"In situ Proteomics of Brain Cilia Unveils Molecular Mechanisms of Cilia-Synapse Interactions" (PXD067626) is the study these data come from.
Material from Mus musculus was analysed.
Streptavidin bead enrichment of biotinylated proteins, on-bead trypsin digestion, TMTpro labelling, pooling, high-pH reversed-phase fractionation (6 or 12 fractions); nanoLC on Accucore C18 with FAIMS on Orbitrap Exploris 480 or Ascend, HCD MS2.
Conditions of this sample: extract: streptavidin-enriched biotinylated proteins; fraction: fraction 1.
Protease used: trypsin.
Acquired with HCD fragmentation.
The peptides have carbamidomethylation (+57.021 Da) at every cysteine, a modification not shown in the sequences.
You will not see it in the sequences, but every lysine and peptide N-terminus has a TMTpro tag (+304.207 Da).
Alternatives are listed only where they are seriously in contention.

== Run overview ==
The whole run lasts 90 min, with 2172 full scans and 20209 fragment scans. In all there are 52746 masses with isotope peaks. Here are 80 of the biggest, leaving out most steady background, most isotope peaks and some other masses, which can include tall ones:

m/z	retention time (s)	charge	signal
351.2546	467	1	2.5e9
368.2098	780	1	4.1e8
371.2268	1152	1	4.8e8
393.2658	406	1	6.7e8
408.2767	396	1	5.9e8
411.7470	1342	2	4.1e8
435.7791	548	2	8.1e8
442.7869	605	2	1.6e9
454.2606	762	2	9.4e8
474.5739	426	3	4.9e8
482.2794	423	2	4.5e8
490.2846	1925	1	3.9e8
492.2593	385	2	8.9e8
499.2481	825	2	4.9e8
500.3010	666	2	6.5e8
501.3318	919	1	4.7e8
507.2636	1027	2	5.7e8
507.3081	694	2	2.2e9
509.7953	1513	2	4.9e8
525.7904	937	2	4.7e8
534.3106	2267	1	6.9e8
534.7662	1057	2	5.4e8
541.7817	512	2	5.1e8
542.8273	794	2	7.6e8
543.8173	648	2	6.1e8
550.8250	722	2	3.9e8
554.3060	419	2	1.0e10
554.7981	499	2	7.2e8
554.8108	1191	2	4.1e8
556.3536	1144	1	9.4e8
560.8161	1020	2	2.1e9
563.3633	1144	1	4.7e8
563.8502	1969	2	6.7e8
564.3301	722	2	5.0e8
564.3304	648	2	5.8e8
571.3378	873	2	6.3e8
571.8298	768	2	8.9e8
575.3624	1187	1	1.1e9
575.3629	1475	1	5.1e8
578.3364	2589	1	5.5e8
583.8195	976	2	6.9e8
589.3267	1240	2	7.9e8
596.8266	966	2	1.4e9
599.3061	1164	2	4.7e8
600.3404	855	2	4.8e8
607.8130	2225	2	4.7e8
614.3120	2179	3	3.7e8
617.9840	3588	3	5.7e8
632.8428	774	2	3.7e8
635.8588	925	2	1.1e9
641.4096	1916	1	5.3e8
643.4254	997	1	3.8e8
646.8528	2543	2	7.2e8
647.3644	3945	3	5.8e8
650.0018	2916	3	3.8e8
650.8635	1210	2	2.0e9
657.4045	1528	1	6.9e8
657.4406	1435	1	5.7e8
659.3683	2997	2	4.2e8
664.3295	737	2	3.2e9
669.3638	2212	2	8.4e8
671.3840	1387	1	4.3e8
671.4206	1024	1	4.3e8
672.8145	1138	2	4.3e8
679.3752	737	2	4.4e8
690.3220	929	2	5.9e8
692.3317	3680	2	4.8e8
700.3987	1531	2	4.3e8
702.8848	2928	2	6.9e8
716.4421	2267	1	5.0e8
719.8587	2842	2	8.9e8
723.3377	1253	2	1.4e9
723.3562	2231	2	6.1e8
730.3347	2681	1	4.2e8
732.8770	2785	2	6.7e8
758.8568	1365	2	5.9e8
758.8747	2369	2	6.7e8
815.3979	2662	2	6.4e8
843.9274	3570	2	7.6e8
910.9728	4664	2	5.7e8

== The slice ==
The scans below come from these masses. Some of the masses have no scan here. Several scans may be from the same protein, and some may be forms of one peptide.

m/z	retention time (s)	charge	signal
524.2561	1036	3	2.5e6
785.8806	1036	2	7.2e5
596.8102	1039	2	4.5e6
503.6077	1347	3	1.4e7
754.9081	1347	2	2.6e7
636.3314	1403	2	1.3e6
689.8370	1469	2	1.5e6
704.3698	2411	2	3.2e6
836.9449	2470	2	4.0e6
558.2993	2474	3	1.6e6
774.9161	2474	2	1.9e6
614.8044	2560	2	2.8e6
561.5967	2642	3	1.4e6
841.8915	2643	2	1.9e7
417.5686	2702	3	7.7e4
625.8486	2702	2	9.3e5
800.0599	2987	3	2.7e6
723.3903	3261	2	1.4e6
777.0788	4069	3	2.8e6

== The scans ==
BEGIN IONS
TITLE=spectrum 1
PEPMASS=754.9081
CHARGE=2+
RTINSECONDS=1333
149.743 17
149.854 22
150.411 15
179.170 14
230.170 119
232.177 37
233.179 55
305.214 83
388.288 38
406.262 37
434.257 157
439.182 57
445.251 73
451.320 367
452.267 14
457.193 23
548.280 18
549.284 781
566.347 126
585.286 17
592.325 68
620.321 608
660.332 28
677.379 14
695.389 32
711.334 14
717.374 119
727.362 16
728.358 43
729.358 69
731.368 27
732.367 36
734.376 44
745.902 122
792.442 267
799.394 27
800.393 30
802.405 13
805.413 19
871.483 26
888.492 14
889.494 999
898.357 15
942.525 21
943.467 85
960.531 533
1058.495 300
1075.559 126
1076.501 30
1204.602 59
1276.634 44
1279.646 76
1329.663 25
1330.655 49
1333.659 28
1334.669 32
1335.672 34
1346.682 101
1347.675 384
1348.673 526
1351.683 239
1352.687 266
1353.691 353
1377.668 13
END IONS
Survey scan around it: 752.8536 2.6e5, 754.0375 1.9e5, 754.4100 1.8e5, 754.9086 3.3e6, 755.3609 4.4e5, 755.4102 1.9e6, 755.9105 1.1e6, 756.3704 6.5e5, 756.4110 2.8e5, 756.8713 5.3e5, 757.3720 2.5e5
Best hit: EDAPPEDK 99%
From: Phosphatidate cytidylyltransferase 2 (Cds2, Q99L43)
Peaks accounted for: [(305.214, "tag ion"), (406.262, "a1"), (434.257, "b1"), (439.182, "int(PPED)"), (445.251, "y5^2"), (451.320, "y1"), (549.284, "b2"), (566.347, "y2"), (592.325, "a3"), (620.321, "b3"), (677.379, "y3-H2O"), (695.389, "y3"), (717.374, "b4"), (745.902, "parent-H2O^2"), (792.442, "y4"), (871.483, "y5-H2O"), (889.494, "y5"), (942.525, "y6-H2O"), (943.467, "b6"), (960.531, "y6"), (1058.495, "b7"), (1075.559, "y7")]

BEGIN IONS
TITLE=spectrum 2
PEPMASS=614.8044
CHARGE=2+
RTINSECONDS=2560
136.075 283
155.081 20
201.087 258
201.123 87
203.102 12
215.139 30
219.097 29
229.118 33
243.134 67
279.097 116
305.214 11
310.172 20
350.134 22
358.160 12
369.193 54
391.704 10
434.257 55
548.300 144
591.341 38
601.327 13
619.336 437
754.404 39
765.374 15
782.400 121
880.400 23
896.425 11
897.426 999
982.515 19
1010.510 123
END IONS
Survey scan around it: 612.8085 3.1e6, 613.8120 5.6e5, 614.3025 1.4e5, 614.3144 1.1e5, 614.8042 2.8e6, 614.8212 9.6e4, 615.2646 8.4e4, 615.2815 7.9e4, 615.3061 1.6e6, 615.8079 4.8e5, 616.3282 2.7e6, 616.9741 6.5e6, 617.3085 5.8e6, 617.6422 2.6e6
Best hit: ENAYDLEA 99%
From: Eukaryotic translation initiation factor 3 subunit K (Eif3k, Q9DBZ5)
Peaks accounted for: [(136.075, "imm(Y)"), (201.087, "y2-H2O"), (201.123, "int(DL-CO)"), (215.139, "int(LE-CO)"), (219.097, "y2"), (229.118, "int(DL)"), (243.134, "int(LE)"), (279.097, "int(YD)"), (305.214, "tag ion"), (350.134, "int(AYD)"), (358.160, "int(DLE)"), (434.257, "b1"), (548.300, "b2"), (591.341, "a3"), (601.327, "b3-H2O"), (619.336, "b3"), (754.404, "a4"), (765.374, "b4-NH3"), (782.400, "b4"), (880.400, "b5-NH3"), (897.426, "b5"), (982.515, "a6"), (1010.510, "b6")]

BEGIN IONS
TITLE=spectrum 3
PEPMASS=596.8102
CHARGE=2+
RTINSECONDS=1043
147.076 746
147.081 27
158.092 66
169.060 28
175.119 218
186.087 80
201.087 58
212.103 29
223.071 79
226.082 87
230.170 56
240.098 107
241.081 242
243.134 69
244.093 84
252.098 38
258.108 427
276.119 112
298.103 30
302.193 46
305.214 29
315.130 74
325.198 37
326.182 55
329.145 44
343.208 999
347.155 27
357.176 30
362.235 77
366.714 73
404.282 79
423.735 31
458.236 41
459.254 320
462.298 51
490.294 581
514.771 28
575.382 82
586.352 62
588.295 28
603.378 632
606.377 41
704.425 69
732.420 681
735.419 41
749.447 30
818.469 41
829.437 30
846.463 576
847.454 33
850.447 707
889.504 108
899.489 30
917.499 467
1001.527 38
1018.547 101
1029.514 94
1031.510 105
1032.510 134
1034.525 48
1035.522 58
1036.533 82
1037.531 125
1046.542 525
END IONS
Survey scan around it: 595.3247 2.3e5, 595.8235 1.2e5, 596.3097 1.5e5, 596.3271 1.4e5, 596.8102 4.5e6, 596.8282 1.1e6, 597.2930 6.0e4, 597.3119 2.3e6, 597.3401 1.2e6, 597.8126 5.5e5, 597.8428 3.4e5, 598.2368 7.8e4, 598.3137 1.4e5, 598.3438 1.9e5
Best hit: GQLENAEQ 99%
From: Tetratricopeptide repeat protein 19, mitochondrial (Ttc19, Q8CC21)
Peaks accounted for: [(147.076, "y1"), (158.092, "int(NA-CO)"), (186.087, "int(NA)"), (201.087, "int(AE)"), (226.082, "int(EN-H2O)"), (243.134, "int(LE)"), (244.093, "int(EN)"), (258.108, "y2-H2O"), (276.119, "y2"), (305.214, "tag ion"), (315.130, "int(ENA)"), (329.145, "y3-H2O"), (347.155, "y3"), (357.176, "int(LEN)"), (362.235, "b1"), (462.298, "a2"), (490.294, "b2"), (575.382, "a3"), (586.352, "b3-NH3"), (588.295, "parent-NH3^2"), (603.378, "b3"), (704.425, "a4"), (732.420, "b4"), (818.469, "a5"), (829.437, "b5-NH3"), (846.463, "b5"), (889.504, "a6"), (899.489, "b6-H2O"), (917.499, "b6"), (1018.547, "a7"), (1029.514, "b7-NH3"), (1046.542, "b7")]

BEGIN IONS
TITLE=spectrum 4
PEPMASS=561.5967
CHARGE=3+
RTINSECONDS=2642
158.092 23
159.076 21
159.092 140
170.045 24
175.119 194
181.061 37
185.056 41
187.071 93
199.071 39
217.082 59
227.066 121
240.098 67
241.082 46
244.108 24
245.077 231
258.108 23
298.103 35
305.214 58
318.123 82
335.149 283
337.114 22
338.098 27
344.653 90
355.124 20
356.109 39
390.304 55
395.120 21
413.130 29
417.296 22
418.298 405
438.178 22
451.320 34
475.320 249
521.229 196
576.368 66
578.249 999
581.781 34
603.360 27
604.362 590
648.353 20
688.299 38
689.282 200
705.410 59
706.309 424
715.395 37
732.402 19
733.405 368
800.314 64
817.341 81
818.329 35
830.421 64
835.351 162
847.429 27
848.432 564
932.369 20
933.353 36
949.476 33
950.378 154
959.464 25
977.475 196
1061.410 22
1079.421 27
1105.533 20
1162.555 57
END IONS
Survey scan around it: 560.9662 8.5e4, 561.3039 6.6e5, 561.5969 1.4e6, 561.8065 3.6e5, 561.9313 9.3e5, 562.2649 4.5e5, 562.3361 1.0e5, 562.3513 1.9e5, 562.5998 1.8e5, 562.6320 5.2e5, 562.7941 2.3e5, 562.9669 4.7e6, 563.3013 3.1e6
Best hit: LGEEDEQGWCR 99%
From: Protein kinase C and casein kinase substrate in neurons protein 1 (Pacsin1, Q61644)
Peaks accounted for: [(158.092, "y1-NH3"), (159.076, "int(GE-CO)"), (159.092, "imm(W)"), (175.119, "y1"), (187.071, "int(GE)"), (217.082, "int(ED-CO)"), (227.066, "int(ED-H2O)"), (240.098, "int(EQ-H2O)"), (244.108, "int(GW)"), (245.077, "int(ED)"), (258.108, "int(EQ)"), (305.214, "tag ion"), (318.123, "y2-NH3"), (335.149, "y2"), (390.304, "a1"), (418.298, "b1"), (475.320, "b2"), (521.229, "y3"), (576.368, "a3"), (578.249, "y4"), (604.362, "b3"), (689.282, "y5-NH3"), (705.410, "a4"), (706.309, "y5"), (715.395, "b4-H2O"), (733.405, "b4"), (817.341, "y6-H2O"), (818.329, "y6-NH3"), (830.421, "b5-H2O"), (835.351, "y6"), (848.432, "b5"), (932.369, "y7-H2O"), (933.353, "y7-NH3"), (949.476, "a6"), (950.378, "y7"), (959.464, "b6-H2O"), (977.475, "b6"), (1061.410, "y8-H2O"), (1079.421, "y8"), (1105.533, "b7"), (1162.555, "b8")]

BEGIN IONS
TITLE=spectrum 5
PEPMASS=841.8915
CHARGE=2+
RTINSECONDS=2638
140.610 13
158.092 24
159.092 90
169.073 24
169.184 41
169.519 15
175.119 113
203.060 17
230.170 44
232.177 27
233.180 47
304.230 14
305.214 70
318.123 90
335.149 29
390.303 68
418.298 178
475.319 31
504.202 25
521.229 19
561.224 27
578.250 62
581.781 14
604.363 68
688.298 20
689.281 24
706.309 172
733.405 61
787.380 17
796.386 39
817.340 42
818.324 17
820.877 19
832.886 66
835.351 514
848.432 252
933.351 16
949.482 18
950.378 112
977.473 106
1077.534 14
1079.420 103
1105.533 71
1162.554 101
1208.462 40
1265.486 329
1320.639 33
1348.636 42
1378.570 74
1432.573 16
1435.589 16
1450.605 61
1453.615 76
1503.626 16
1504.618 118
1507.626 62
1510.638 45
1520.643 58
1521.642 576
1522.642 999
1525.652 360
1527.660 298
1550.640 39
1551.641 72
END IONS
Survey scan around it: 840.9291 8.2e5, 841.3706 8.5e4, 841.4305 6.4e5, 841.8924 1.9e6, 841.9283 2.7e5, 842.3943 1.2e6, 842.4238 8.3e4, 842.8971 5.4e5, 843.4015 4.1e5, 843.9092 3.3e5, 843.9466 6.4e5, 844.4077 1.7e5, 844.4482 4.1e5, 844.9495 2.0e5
Same neutral mass as scan 4, at another charge and at about the same time. Recurring here: that scan's y1, y2, y3, y4, y5, y6, y7 and y8.
Best hit: LGEEDEQGWCR 99%
From: Protein kinase C and casein kinase substrate in neurons protein 1 (Pacsin1, Q61644)
Peaks accounted for: [(158.092, "y1-NH3"), (159.092, "imm(W)"), (175.119, "y1"), (305.214, "tag ion"), (318.123, "y2-NH3"), (335.149, "y2"), (390.303, "a1"), (418.298, "b1"), (475.319, "b2"), (504.202, "y3-NH3"), (521.229, "y3"), (561.224, "y4-NH3"), (578.250, "y4"), (604.363, "b3"), (689.281, "y5-NH3"), (706.309, "y5"), (733.405, "b4"), (817.340, "y6-H2O"), (818.324, "y6-NH3"), (832.886, "parent-H2O^2"), (835.351, "y6"), (848.432, "b5"), (933.351, "y7-NH3"), (949.482, "a6"), (950.378, "y7"), (977.473, "b6"), (1077.534, "a7"), (1079.420, "y8"), (1105.533, "b7"), (1162.554, "b8"), (1208.462, "y9"), (1265.486, "y10"), (1320.639, "a9"), (1348.636, "b9")]

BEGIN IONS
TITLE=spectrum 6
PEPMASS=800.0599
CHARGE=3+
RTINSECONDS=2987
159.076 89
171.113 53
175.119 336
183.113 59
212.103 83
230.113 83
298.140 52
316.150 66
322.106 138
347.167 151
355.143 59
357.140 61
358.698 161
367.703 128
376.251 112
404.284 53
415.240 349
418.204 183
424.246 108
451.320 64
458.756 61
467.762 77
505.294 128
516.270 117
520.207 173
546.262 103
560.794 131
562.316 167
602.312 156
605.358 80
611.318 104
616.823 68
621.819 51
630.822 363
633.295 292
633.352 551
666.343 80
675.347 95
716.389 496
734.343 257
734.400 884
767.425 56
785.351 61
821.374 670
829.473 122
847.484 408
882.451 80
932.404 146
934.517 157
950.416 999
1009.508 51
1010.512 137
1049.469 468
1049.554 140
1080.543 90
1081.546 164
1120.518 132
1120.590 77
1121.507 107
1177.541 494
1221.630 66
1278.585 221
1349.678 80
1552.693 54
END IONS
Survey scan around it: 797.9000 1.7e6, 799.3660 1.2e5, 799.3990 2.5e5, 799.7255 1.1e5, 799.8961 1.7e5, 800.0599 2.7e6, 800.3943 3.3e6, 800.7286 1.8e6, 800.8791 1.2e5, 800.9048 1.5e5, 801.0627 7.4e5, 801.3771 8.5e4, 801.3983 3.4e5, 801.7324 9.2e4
Best hit: AEGATLSN(deam)ATGAVESTSQAGDR 99%
From: Protein kinase C and casein kinase substrate in neurons protein 1 (Pacsin1, Q61644)
Peaks accounted for: [(159.076, "int(TG)"), (171.113, "int(AV)"), (175.119, "y1"), (212.103, "int(GAT-H2O)"), (230.113, "int(GAT)"), (298.140, "int(LSN(deam)-H2O)"), (316.150, "int(LSN(deam))"), (347.167, "y3"), (376.251, "b1"), (418.204, "y4"), (505.294, "b2"), (546.262, "y5"), (562.316, "b3"), (605.358, "a4"), (633.295, "y6"), (633.352, "b4"), (716.389, "b5-H2O"), (734.343, "y7"), (734.400, "b5"), (821.374, "y8"), (829.473, "b6-H2O"), (847.484, "b6"), (932.404, "y9-H2O"), (934.517, "b7"), (950.416, "y9"), (1120.518, "y11"), (1177.541, "y12"), (1221.630, "b10"), (1278.585, "y13"), (1349.678, "b12")]

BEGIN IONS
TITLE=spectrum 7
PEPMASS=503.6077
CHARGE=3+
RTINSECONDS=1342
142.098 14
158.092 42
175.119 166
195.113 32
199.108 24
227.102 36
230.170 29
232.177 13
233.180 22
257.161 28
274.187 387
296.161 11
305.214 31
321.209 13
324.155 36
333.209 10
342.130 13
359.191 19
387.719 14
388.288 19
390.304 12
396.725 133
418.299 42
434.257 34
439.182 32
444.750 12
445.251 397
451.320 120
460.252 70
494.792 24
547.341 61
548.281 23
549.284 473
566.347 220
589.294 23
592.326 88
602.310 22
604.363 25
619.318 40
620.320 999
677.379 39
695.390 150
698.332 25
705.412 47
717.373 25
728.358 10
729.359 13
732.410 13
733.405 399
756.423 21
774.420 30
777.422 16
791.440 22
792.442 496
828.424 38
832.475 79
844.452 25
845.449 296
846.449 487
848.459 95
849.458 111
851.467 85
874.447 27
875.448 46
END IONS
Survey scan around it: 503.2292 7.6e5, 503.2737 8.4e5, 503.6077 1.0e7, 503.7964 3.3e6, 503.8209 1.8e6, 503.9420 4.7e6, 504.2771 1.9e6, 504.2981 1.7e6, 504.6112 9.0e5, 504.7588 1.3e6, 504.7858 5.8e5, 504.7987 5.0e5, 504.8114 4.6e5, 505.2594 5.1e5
Same neutral mass as scan 1, in a different charge state and at about the same time. The peaks in common include scan 1's b2, b3, b4, y1, y2, y3, y4 and y5^2.
Best hit: EDAPPEDK 99%
From: Phosphatidate cytidylyltransferase 2 (Cds2, Q99L43)
Peaks accounted for: [(195.113, "int(PP)"), (199.108, "int(PE-CO)"), (227.102, "int(PE)"), (305.214, "tag ion"), (324.155, "int(PPE)"), (342.130, "int(PED)"), (359.191, "y7^3"), (387.719, "y4-H2O^2"), (396.725, "y4^2"), (434.257, "b1"), (439.182, "int(PPED)"), (445.251, "y5^2"), (451.320, "y1"), (549.284, "b2"), (566.347, "y2"), (592.326, "a3"), (602.310, "b3-H2O"), (620.320, "b3"), (677.379, "y3-H2O"), (695.390, "y3"), (717.373, "b4"), (792.442, "y4")]

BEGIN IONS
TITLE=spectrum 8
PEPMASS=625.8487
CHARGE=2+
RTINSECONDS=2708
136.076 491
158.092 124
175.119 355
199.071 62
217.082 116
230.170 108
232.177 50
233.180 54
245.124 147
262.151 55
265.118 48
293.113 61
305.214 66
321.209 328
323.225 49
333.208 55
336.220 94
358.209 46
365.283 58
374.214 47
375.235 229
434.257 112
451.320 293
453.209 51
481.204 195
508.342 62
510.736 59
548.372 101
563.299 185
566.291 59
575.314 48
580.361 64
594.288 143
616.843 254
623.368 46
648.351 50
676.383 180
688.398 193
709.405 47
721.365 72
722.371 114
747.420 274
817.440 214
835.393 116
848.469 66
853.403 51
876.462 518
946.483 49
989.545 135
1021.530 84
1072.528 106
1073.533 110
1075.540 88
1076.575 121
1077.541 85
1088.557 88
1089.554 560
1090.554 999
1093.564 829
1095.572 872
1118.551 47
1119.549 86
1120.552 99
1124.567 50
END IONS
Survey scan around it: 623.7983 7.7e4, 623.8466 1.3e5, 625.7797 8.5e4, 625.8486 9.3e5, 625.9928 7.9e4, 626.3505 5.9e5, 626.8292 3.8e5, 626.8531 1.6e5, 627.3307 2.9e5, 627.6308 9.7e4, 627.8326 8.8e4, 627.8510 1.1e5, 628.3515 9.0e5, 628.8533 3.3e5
Best hit: EELAELSR 99%
From: Tetratricopeptide repeat protein 19, mitochondrial (Ttc19, Q8CC21)
Peaks accounted for: [(158.092, "y1-NH3"), (175.119, "y1"), (245.124, "y2-NH3"), (262.151, "y2"), (305.214, "tag ion"), (358.209, "y3-NH3"), (375.235, "y3"), (434.257, "b1"), (563.299, "b2"), (575.314, "y5"), (616.843, "parent-H2O^2"), (676.383, "b3"), (688.398, "y6"), (747.420, "b4"), (817.440, "y7"), (848.469, "a5"), (876.462, "b5"), (989.545, "b6"), (1076.575, "b7")]

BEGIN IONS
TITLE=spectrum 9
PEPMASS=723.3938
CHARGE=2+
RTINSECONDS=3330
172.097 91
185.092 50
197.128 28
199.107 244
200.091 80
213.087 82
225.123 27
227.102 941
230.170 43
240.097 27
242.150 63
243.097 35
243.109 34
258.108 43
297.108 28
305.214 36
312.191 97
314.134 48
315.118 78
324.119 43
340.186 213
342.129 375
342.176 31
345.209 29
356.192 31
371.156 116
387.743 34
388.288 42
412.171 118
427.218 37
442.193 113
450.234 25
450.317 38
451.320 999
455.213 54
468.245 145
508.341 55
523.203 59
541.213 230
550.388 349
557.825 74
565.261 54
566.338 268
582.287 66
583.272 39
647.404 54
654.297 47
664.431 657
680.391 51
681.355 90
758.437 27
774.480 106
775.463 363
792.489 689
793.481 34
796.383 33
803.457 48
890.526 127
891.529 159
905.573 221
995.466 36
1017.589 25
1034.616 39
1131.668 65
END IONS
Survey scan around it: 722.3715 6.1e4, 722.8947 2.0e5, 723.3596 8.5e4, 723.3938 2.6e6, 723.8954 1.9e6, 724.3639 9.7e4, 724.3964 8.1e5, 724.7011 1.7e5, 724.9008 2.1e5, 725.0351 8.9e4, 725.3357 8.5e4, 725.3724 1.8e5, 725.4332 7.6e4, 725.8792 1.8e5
Best hit: no peptide assigned

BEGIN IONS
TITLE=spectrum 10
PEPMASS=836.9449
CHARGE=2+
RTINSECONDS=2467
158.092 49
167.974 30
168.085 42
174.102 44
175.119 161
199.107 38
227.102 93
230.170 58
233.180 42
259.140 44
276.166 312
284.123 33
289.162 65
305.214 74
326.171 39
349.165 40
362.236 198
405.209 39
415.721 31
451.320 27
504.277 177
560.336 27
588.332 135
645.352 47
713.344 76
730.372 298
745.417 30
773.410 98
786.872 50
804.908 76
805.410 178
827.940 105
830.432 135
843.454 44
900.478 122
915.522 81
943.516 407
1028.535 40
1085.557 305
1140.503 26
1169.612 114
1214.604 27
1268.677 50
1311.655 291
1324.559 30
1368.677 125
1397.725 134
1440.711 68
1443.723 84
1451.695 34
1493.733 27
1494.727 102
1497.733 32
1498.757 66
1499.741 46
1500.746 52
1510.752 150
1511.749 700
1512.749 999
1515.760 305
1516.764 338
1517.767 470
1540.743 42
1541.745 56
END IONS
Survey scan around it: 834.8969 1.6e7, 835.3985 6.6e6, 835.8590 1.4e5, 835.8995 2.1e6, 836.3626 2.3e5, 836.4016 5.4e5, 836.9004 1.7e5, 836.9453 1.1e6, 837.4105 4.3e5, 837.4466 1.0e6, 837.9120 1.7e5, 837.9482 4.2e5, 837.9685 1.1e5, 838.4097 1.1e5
Best hit: GPEGQGLPEVETR 99%
From: Coiled-coil domain-containing protein 93 (Ccdc93, Q7TQK5)
Peaks accounted for: [(158.092, "y1-NH3"), (175.119, "y1"), (199.107, "int(PE-CO)"), (227.102, "int(PE)"), (259.140, "y2-NH3"), (276.166, "y2"), (284.123, "int(PEG)"), (305.214, "tag ion"), (326.171, "int(PEV)"), (362.236, "b1"), (405.209, "y3"), (504.277, "y4"), (560.336, "a3"), (588.332, "b3"), (645.352, "b4"), (713.344, "y6-NH3"), (730.372, "y6"), (745.417, "a5"), (773.410, "b5"), (827.940, "parent-H2O^2"), (830.432, "b6"), (843.454, "y7"), (900.478, "y8"), (915.522, "a7"), (943.516, "b7"), (1028.535, "y9"), (1085.557, "y10"), (1169.612, "b9"), (1214.604, "y11"), (1268.677, "b10"), (1311.655, "y12"), (1397.725, "b11"), (1498.757, "b12")]

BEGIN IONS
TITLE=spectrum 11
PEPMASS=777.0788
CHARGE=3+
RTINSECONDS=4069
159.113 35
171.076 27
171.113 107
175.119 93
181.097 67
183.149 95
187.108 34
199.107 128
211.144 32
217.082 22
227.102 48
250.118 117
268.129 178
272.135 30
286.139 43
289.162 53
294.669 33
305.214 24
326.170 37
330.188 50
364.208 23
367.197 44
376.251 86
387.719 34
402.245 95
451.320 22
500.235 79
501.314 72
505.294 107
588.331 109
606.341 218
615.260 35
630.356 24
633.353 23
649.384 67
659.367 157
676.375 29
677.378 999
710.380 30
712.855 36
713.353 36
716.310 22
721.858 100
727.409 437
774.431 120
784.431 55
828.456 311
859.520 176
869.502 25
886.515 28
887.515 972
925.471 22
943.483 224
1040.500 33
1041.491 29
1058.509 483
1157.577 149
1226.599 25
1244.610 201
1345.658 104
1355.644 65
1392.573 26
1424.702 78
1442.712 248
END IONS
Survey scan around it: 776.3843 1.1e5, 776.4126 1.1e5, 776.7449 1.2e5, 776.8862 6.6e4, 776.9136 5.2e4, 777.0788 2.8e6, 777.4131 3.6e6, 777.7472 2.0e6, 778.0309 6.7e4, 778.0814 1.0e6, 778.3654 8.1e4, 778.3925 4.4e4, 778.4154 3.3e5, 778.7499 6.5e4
Best hit: AETAPLPTSVDDTPEVLNR 99%
From: Phosphatidate cytidylyltransferase 2 (Cds2, Q99L43)
Peaks accounted for: [(159.113, "int(SV-CO)"), (171.113, "int(PT-CO)"), (175.119, "y1"), (181.097, "int(PT-H2O)"), (183.149, "int(PL-CO)"), (187.108, "int(SV)"), (199.107, "int(PT)"), (211.144, "int(PL)"), (217.082, "int(DT)"), (227.102, "int(PE)"), (268.129, "int(PTS-H2O)"), (272.135, "y2-NH3"), (286.139, "int(PTS)"), (289.162, "y2"), (305.214, "tag ion"), (326.170, "int(PEV)"), (364.208, "y6^2"), (376.251, "b1"), (402.245, "y3"), (500.235, "int(PTSVD)"), (501.314, "y4"), (505.294, "b2"), (588.331, "b3-H2O"), (606.341, "b3"), (615.260, "int(PTSVDD)"), (630.356, "y5"), (649.384, "a4"), (659.367, "b4-H2O"), (677.378, "b4"), (710.380, "y6-NH3"), (712.855, "y13-H2O^2"), (713.353, "y13-H2O^2 13C"), (721.858, "y13^2"), (727.409, "y6"), (774.431, "b5"), (828.456, "y7"), (859.520, "a6"), (869.502, "b6-H2O"), (887.515, "b6"), (925.471, "y8-H2O"), (943.483, "y8"), (1040.500, "y9-H2O"), (1041.491, "y9-NH3"), (1058.509, "y9"), (1157.577, "y10"), (1226.599, "y11-H2O"), (1244.610, "y11"), (1345.658, "y12"), (1424.702, "y13-H2O"), (1442.712, "y13")]

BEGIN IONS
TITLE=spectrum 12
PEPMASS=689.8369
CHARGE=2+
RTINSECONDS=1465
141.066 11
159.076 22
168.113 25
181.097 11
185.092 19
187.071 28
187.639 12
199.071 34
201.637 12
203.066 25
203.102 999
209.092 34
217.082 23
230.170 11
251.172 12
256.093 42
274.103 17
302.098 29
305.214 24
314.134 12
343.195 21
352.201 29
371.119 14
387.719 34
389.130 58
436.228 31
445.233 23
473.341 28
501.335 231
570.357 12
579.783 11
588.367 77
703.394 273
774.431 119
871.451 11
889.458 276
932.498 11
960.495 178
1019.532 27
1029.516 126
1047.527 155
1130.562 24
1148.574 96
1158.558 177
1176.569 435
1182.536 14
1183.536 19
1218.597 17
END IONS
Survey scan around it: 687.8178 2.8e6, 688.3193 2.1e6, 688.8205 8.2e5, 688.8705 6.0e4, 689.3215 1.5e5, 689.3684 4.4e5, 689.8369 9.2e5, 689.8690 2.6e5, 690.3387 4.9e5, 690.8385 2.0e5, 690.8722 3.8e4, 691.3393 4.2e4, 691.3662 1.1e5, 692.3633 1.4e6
Best hit: PVSDADASEPS 99%
From: Golgi reassembly-stacking protein 2 (Gorasp2, Q99JX3)
Peaks accounted for: [(141.066, "int(AS-H2O)"), (159.076, "int(AS)"), (185.092, "y2-H2O"), (187.071, "int(DA)"), (199.071, "int(SE-H2O)"), (203.066, "int(SD)"), (203.102, "y2"), (217.082, "int(SE)"), (256.093, "int(SDA-H2O)"), (274.103, "int(SDA)"), (302.098, "int(DAD)"), (305.214, "tag ion"), (314.134, "y3-H2O"), (389.130, "int(SDAD)"), (473.341, "a2"), (501.335, "b2"), (570.357, "b3-H2O"), (588.367, "b3"), (703.394, "b4"), (774.431, "b5"), (871.451, "b6-H2O"), (889.458, "b6"), (932.498, "a7"), (960.495, "b7"), (1019.532, "a8"), (1029.516, "b8-H2O"), (1047.527, "b8"), (1148.574, "a9"), (1158.558, "b9-H2O"), (1176.569, "b9")]

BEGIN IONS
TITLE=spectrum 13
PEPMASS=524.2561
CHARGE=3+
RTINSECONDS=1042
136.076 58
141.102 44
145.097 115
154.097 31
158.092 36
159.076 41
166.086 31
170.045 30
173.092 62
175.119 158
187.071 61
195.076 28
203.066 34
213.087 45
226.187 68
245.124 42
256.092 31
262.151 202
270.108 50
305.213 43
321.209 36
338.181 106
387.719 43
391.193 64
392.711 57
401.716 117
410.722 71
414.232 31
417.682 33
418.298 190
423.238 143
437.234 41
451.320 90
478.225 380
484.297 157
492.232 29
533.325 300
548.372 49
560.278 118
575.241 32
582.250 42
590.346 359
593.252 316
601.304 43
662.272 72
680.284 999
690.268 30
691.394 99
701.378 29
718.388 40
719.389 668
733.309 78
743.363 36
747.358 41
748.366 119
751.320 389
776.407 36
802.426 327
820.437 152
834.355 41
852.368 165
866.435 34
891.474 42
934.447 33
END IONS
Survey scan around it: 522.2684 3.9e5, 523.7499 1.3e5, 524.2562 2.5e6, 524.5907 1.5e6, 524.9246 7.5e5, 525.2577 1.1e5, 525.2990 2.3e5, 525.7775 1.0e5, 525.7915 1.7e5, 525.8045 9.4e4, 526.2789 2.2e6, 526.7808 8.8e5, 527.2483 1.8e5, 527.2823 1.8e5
Best hit: LDGETASDSESR 99%
From: Phosphatidate cytidylyltransferase 2 (Cds2, Q99L43)
Peaks accounted for: [(145.097, "int(TA-CO)"), (158.092, "y1-NH3"), (159.076, "int(AS)"), (173.092, "int(TA)"), (175.119, "y1"), (187.071, "int(GE)"), (203.066, "int(SD)"), (245.124, "y2-NH3"), (262.151, "y2"), (305.213, "tag ion"), (391.193, "y3"), (417.682, "y8-H2O^2"), (418.298, "b1"), (478.225, "y4"), (533.325, "b2"), (575.241, "y5-H2O"), (590.346, "b3"), (593.252, "y5"), (662.272, "y6-H2O"), (680.284, "y6"), (691.394, "a4"), (701.378, "b4-H2O"), (719.389, "b4"), (733.309, "y7-H2O"), (751.320, "y7"), (802.426, "b5-H2O"), (820.437, "b5"), (834.355, "y8-H2O"), (852.368, "y8"), (891.474, "b6")]

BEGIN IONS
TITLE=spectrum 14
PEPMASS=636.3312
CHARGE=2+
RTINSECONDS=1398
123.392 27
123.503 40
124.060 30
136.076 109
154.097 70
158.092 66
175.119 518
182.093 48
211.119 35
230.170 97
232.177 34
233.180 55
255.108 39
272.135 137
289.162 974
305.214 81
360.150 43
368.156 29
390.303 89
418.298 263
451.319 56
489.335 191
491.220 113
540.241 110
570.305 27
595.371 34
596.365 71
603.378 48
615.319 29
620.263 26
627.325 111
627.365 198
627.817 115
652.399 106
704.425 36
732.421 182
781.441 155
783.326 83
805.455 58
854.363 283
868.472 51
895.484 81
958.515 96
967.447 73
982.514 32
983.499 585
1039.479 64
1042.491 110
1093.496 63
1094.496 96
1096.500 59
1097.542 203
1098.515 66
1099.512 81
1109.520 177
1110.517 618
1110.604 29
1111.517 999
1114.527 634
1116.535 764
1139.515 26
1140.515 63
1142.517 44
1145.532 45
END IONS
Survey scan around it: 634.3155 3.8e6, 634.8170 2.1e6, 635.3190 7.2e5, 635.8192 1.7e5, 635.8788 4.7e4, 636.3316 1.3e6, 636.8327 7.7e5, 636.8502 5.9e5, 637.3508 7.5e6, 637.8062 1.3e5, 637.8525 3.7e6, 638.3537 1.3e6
Best hit: LAYESDNR 99%
From: Tetratricopeptide repeat protein 19, mitochondrial (Ttc19, Q8CC21)
Peaks accounted for: [(136.076, "imm(Y)"), (158.092, "y1-NH3"), (175.119, "y1"), (272.135, "y2-NH3"), (289.162, "y2"), (305.214, "tag ion"), (390.303, "a1"), (418.298, "b1"), (489.335, "b2"), (491.220, "y4"), (620.263, "y5"), (627.325, "parent-H2O^2"), (627.817, "parent-NH3^2"), (652.399, "b3"), (781.441, "b4"), (783.326, "y6"), (854.363, "y7"), (868.472, "b5"), (983.499, "b6"), (1097.542, "b7")]

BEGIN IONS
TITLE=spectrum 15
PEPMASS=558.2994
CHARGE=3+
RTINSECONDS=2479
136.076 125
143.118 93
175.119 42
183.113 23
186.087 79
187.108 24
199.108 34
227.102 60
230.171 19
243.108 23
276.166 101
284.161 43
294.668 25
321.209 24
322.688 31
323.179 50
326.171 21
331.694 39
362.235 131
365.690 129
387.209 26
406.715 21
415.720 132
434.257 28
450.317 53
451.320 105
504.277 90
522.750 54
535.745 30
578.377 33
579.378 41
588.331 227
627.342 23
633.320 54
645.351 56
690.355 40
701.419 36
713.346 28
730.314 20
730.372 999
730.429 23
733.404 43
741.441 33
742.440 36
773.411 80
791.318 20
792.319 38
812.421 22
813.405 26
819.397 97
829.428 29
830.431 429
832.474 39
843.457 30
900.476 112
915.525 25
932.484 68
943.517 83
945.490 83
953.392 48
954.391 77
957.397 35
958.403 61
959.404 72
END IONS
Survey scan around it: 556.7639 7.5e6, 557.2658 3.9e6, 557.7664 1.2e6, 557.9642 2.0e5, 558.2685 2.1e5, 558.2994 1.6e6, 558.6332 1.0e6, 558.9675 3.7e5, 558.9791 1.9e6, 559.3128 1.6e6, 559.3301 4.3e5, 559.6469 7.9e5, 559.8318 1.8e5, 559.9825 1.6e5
Same neutral mass as scan 10, in a different charge state and at about the same time. Recurring here: that scan's b6, b7, y1, y2, y4, y6, y7 and y8.
Best hit: GPEGQGLPEVETR 99%
From: Coiled-coil domain-containing protein 93 (Ccdc93, Q7TQK5)
Peaks accounted for: [(175.119, "y1"), (186.087, "int(GQ)"), (199.108, "int(PE-CO)"), (227.102, "int(PE)"), (243.108, "int(GQG)"), (276.166, "y2"), (326.171, "int(PEV)"), (362.235, "b1"), (365.690, "y6^2"), (504.277, "y4"), (588.331, "b3"), (627.342, "b4-H2O"), (633.320, "y5"), (645.351, "b4"), (713.346, "y6-NH3"), (730.372, "y6"), (773.411, "b5"), (812.421, "b6-H2O"), (813.405, "b6-NH3"), (830.431, "b6"), (843.457, "y7"), (900.476, "y8"), (915.525, "a7"), (943.517, "b7")]

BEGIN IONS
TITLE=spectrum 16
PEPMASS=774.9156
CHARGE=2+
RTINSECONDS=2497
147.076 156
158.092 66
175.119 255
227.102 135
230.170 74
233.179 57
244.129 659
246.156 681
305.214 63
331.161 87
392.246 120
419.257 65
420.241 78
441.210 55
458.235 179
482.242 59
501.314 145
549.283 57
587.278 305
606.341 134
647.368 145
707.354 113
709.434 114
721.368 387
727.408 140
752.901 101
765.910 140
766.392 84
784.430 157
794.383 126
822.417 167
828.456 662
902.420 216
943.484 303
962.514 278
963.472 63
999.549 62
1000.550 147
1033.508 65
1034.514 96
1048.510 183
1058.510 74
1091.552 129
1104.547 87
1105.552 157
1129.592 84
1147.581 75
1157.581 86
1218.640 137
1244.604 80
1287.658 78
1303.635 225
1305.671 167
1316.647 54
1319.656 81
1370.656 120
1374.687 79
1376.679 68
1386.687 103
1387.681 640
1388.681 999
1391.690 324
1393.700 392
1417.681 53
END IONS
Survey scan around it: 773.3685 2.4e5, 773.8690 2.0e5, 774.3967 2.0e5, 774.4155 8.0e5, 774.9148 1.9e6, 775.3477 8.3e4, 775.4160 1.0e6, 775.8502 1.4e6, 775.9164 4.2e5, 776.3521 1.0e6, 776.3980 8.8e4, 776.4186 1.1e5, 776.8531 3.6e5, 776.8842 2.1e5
Compared with scan 11, the neutral mass is about 780.40 Da lighter. Shared peaks include that scan's y1, y4, y6, y7, y8, y9 and y10.
Best hit: SVDDTPEVLNR 99%
From: Phosphatidate cytidylyltransferase 2 (Cds2, Q99L43)
Peaks accounted for: [(158.092, "y1-NH3"), (175.119, "y1"), (305.214, "tag ion"), (392.246, "b1"), (501.314, "y4"), (606.341, "b3"), (721.368, "b4"), (727.408, "y6"), (765.910, "parent-H2O^2"), (766.392, "parent-NH3^2"), (822.417, "b5"), (828.456, "y7"), (943.484, "y8"), (1048.510, "b7"), (1058.510, "y9"), (1147.581, "b8"), (1157.581, "y10")]

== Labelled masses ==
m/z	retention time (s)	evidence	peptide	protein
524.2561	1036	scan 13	LDGETASDSESR	Cds2
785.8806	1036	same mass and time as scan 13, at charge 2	LDGETASDSESR	Cds2
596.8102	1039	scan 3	GQLENAEQ	Ttc19
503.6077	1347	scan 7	EDAPPEDK	Cds2
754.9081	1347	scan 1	EDAPPEDK	Cds2
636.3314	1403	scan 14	LAYESDNR	Ttc19
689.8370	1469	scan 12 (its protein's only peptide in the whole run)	PVSDADASEPS	Gorasp2 (rests on one peptide)
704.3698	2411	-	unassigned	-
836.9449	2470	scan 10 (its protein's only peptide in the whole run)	GPEGQGLPEVETR	Ccdc93 (rests on one peptide)
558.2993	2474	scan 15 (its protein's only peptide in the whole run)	GPEGQGLPEVETR	Ccdc93 (rests on one peptide)
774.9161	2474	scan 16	SVDDTPEVLNR	Cds2
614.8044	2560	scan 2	ENAYDLEA	Eif3k
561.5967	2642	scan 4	LGEEDEQGWCR	Pacsin1
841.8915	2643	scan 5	LGEEDEQGWCR	Pacsin1
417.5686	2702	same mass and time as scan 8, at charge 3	EELAELSR	Ttc19
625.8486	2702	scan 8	EELAELSR	Ttc19
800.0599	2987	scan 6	AEGATLSN(deam)ATGAVESTSQAGDR	Pacsin1
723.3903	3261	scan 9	unassigned	-
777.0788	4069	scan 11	AETAPLPTSVDDTPEVLNR	Cds2

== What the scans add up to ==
- Scans 1, 7, 11, 13 and 16: 4 peptides of Phosphatidate cytidylyltransferase 2 (Cds2, Q99L43). These scans cover residues 11-18 and 26-56 of its 444 residues.
- Scans 3, 8 and 14: 3 peptides of Tetratricopeptide repeat protein 19, mitochondrial (Ttc19, Q8CC21). These scans cover residues 116-123, 141-148 and 352-359 of its 365 residues.
- Scans 4, 5 and 6: 2 peptides of Protein kinase C and casein kinase substrate in neurons protein 1 (Pacsin1, Q61644). These scans cover residues 320-341 and 412-422 of its 441 residues.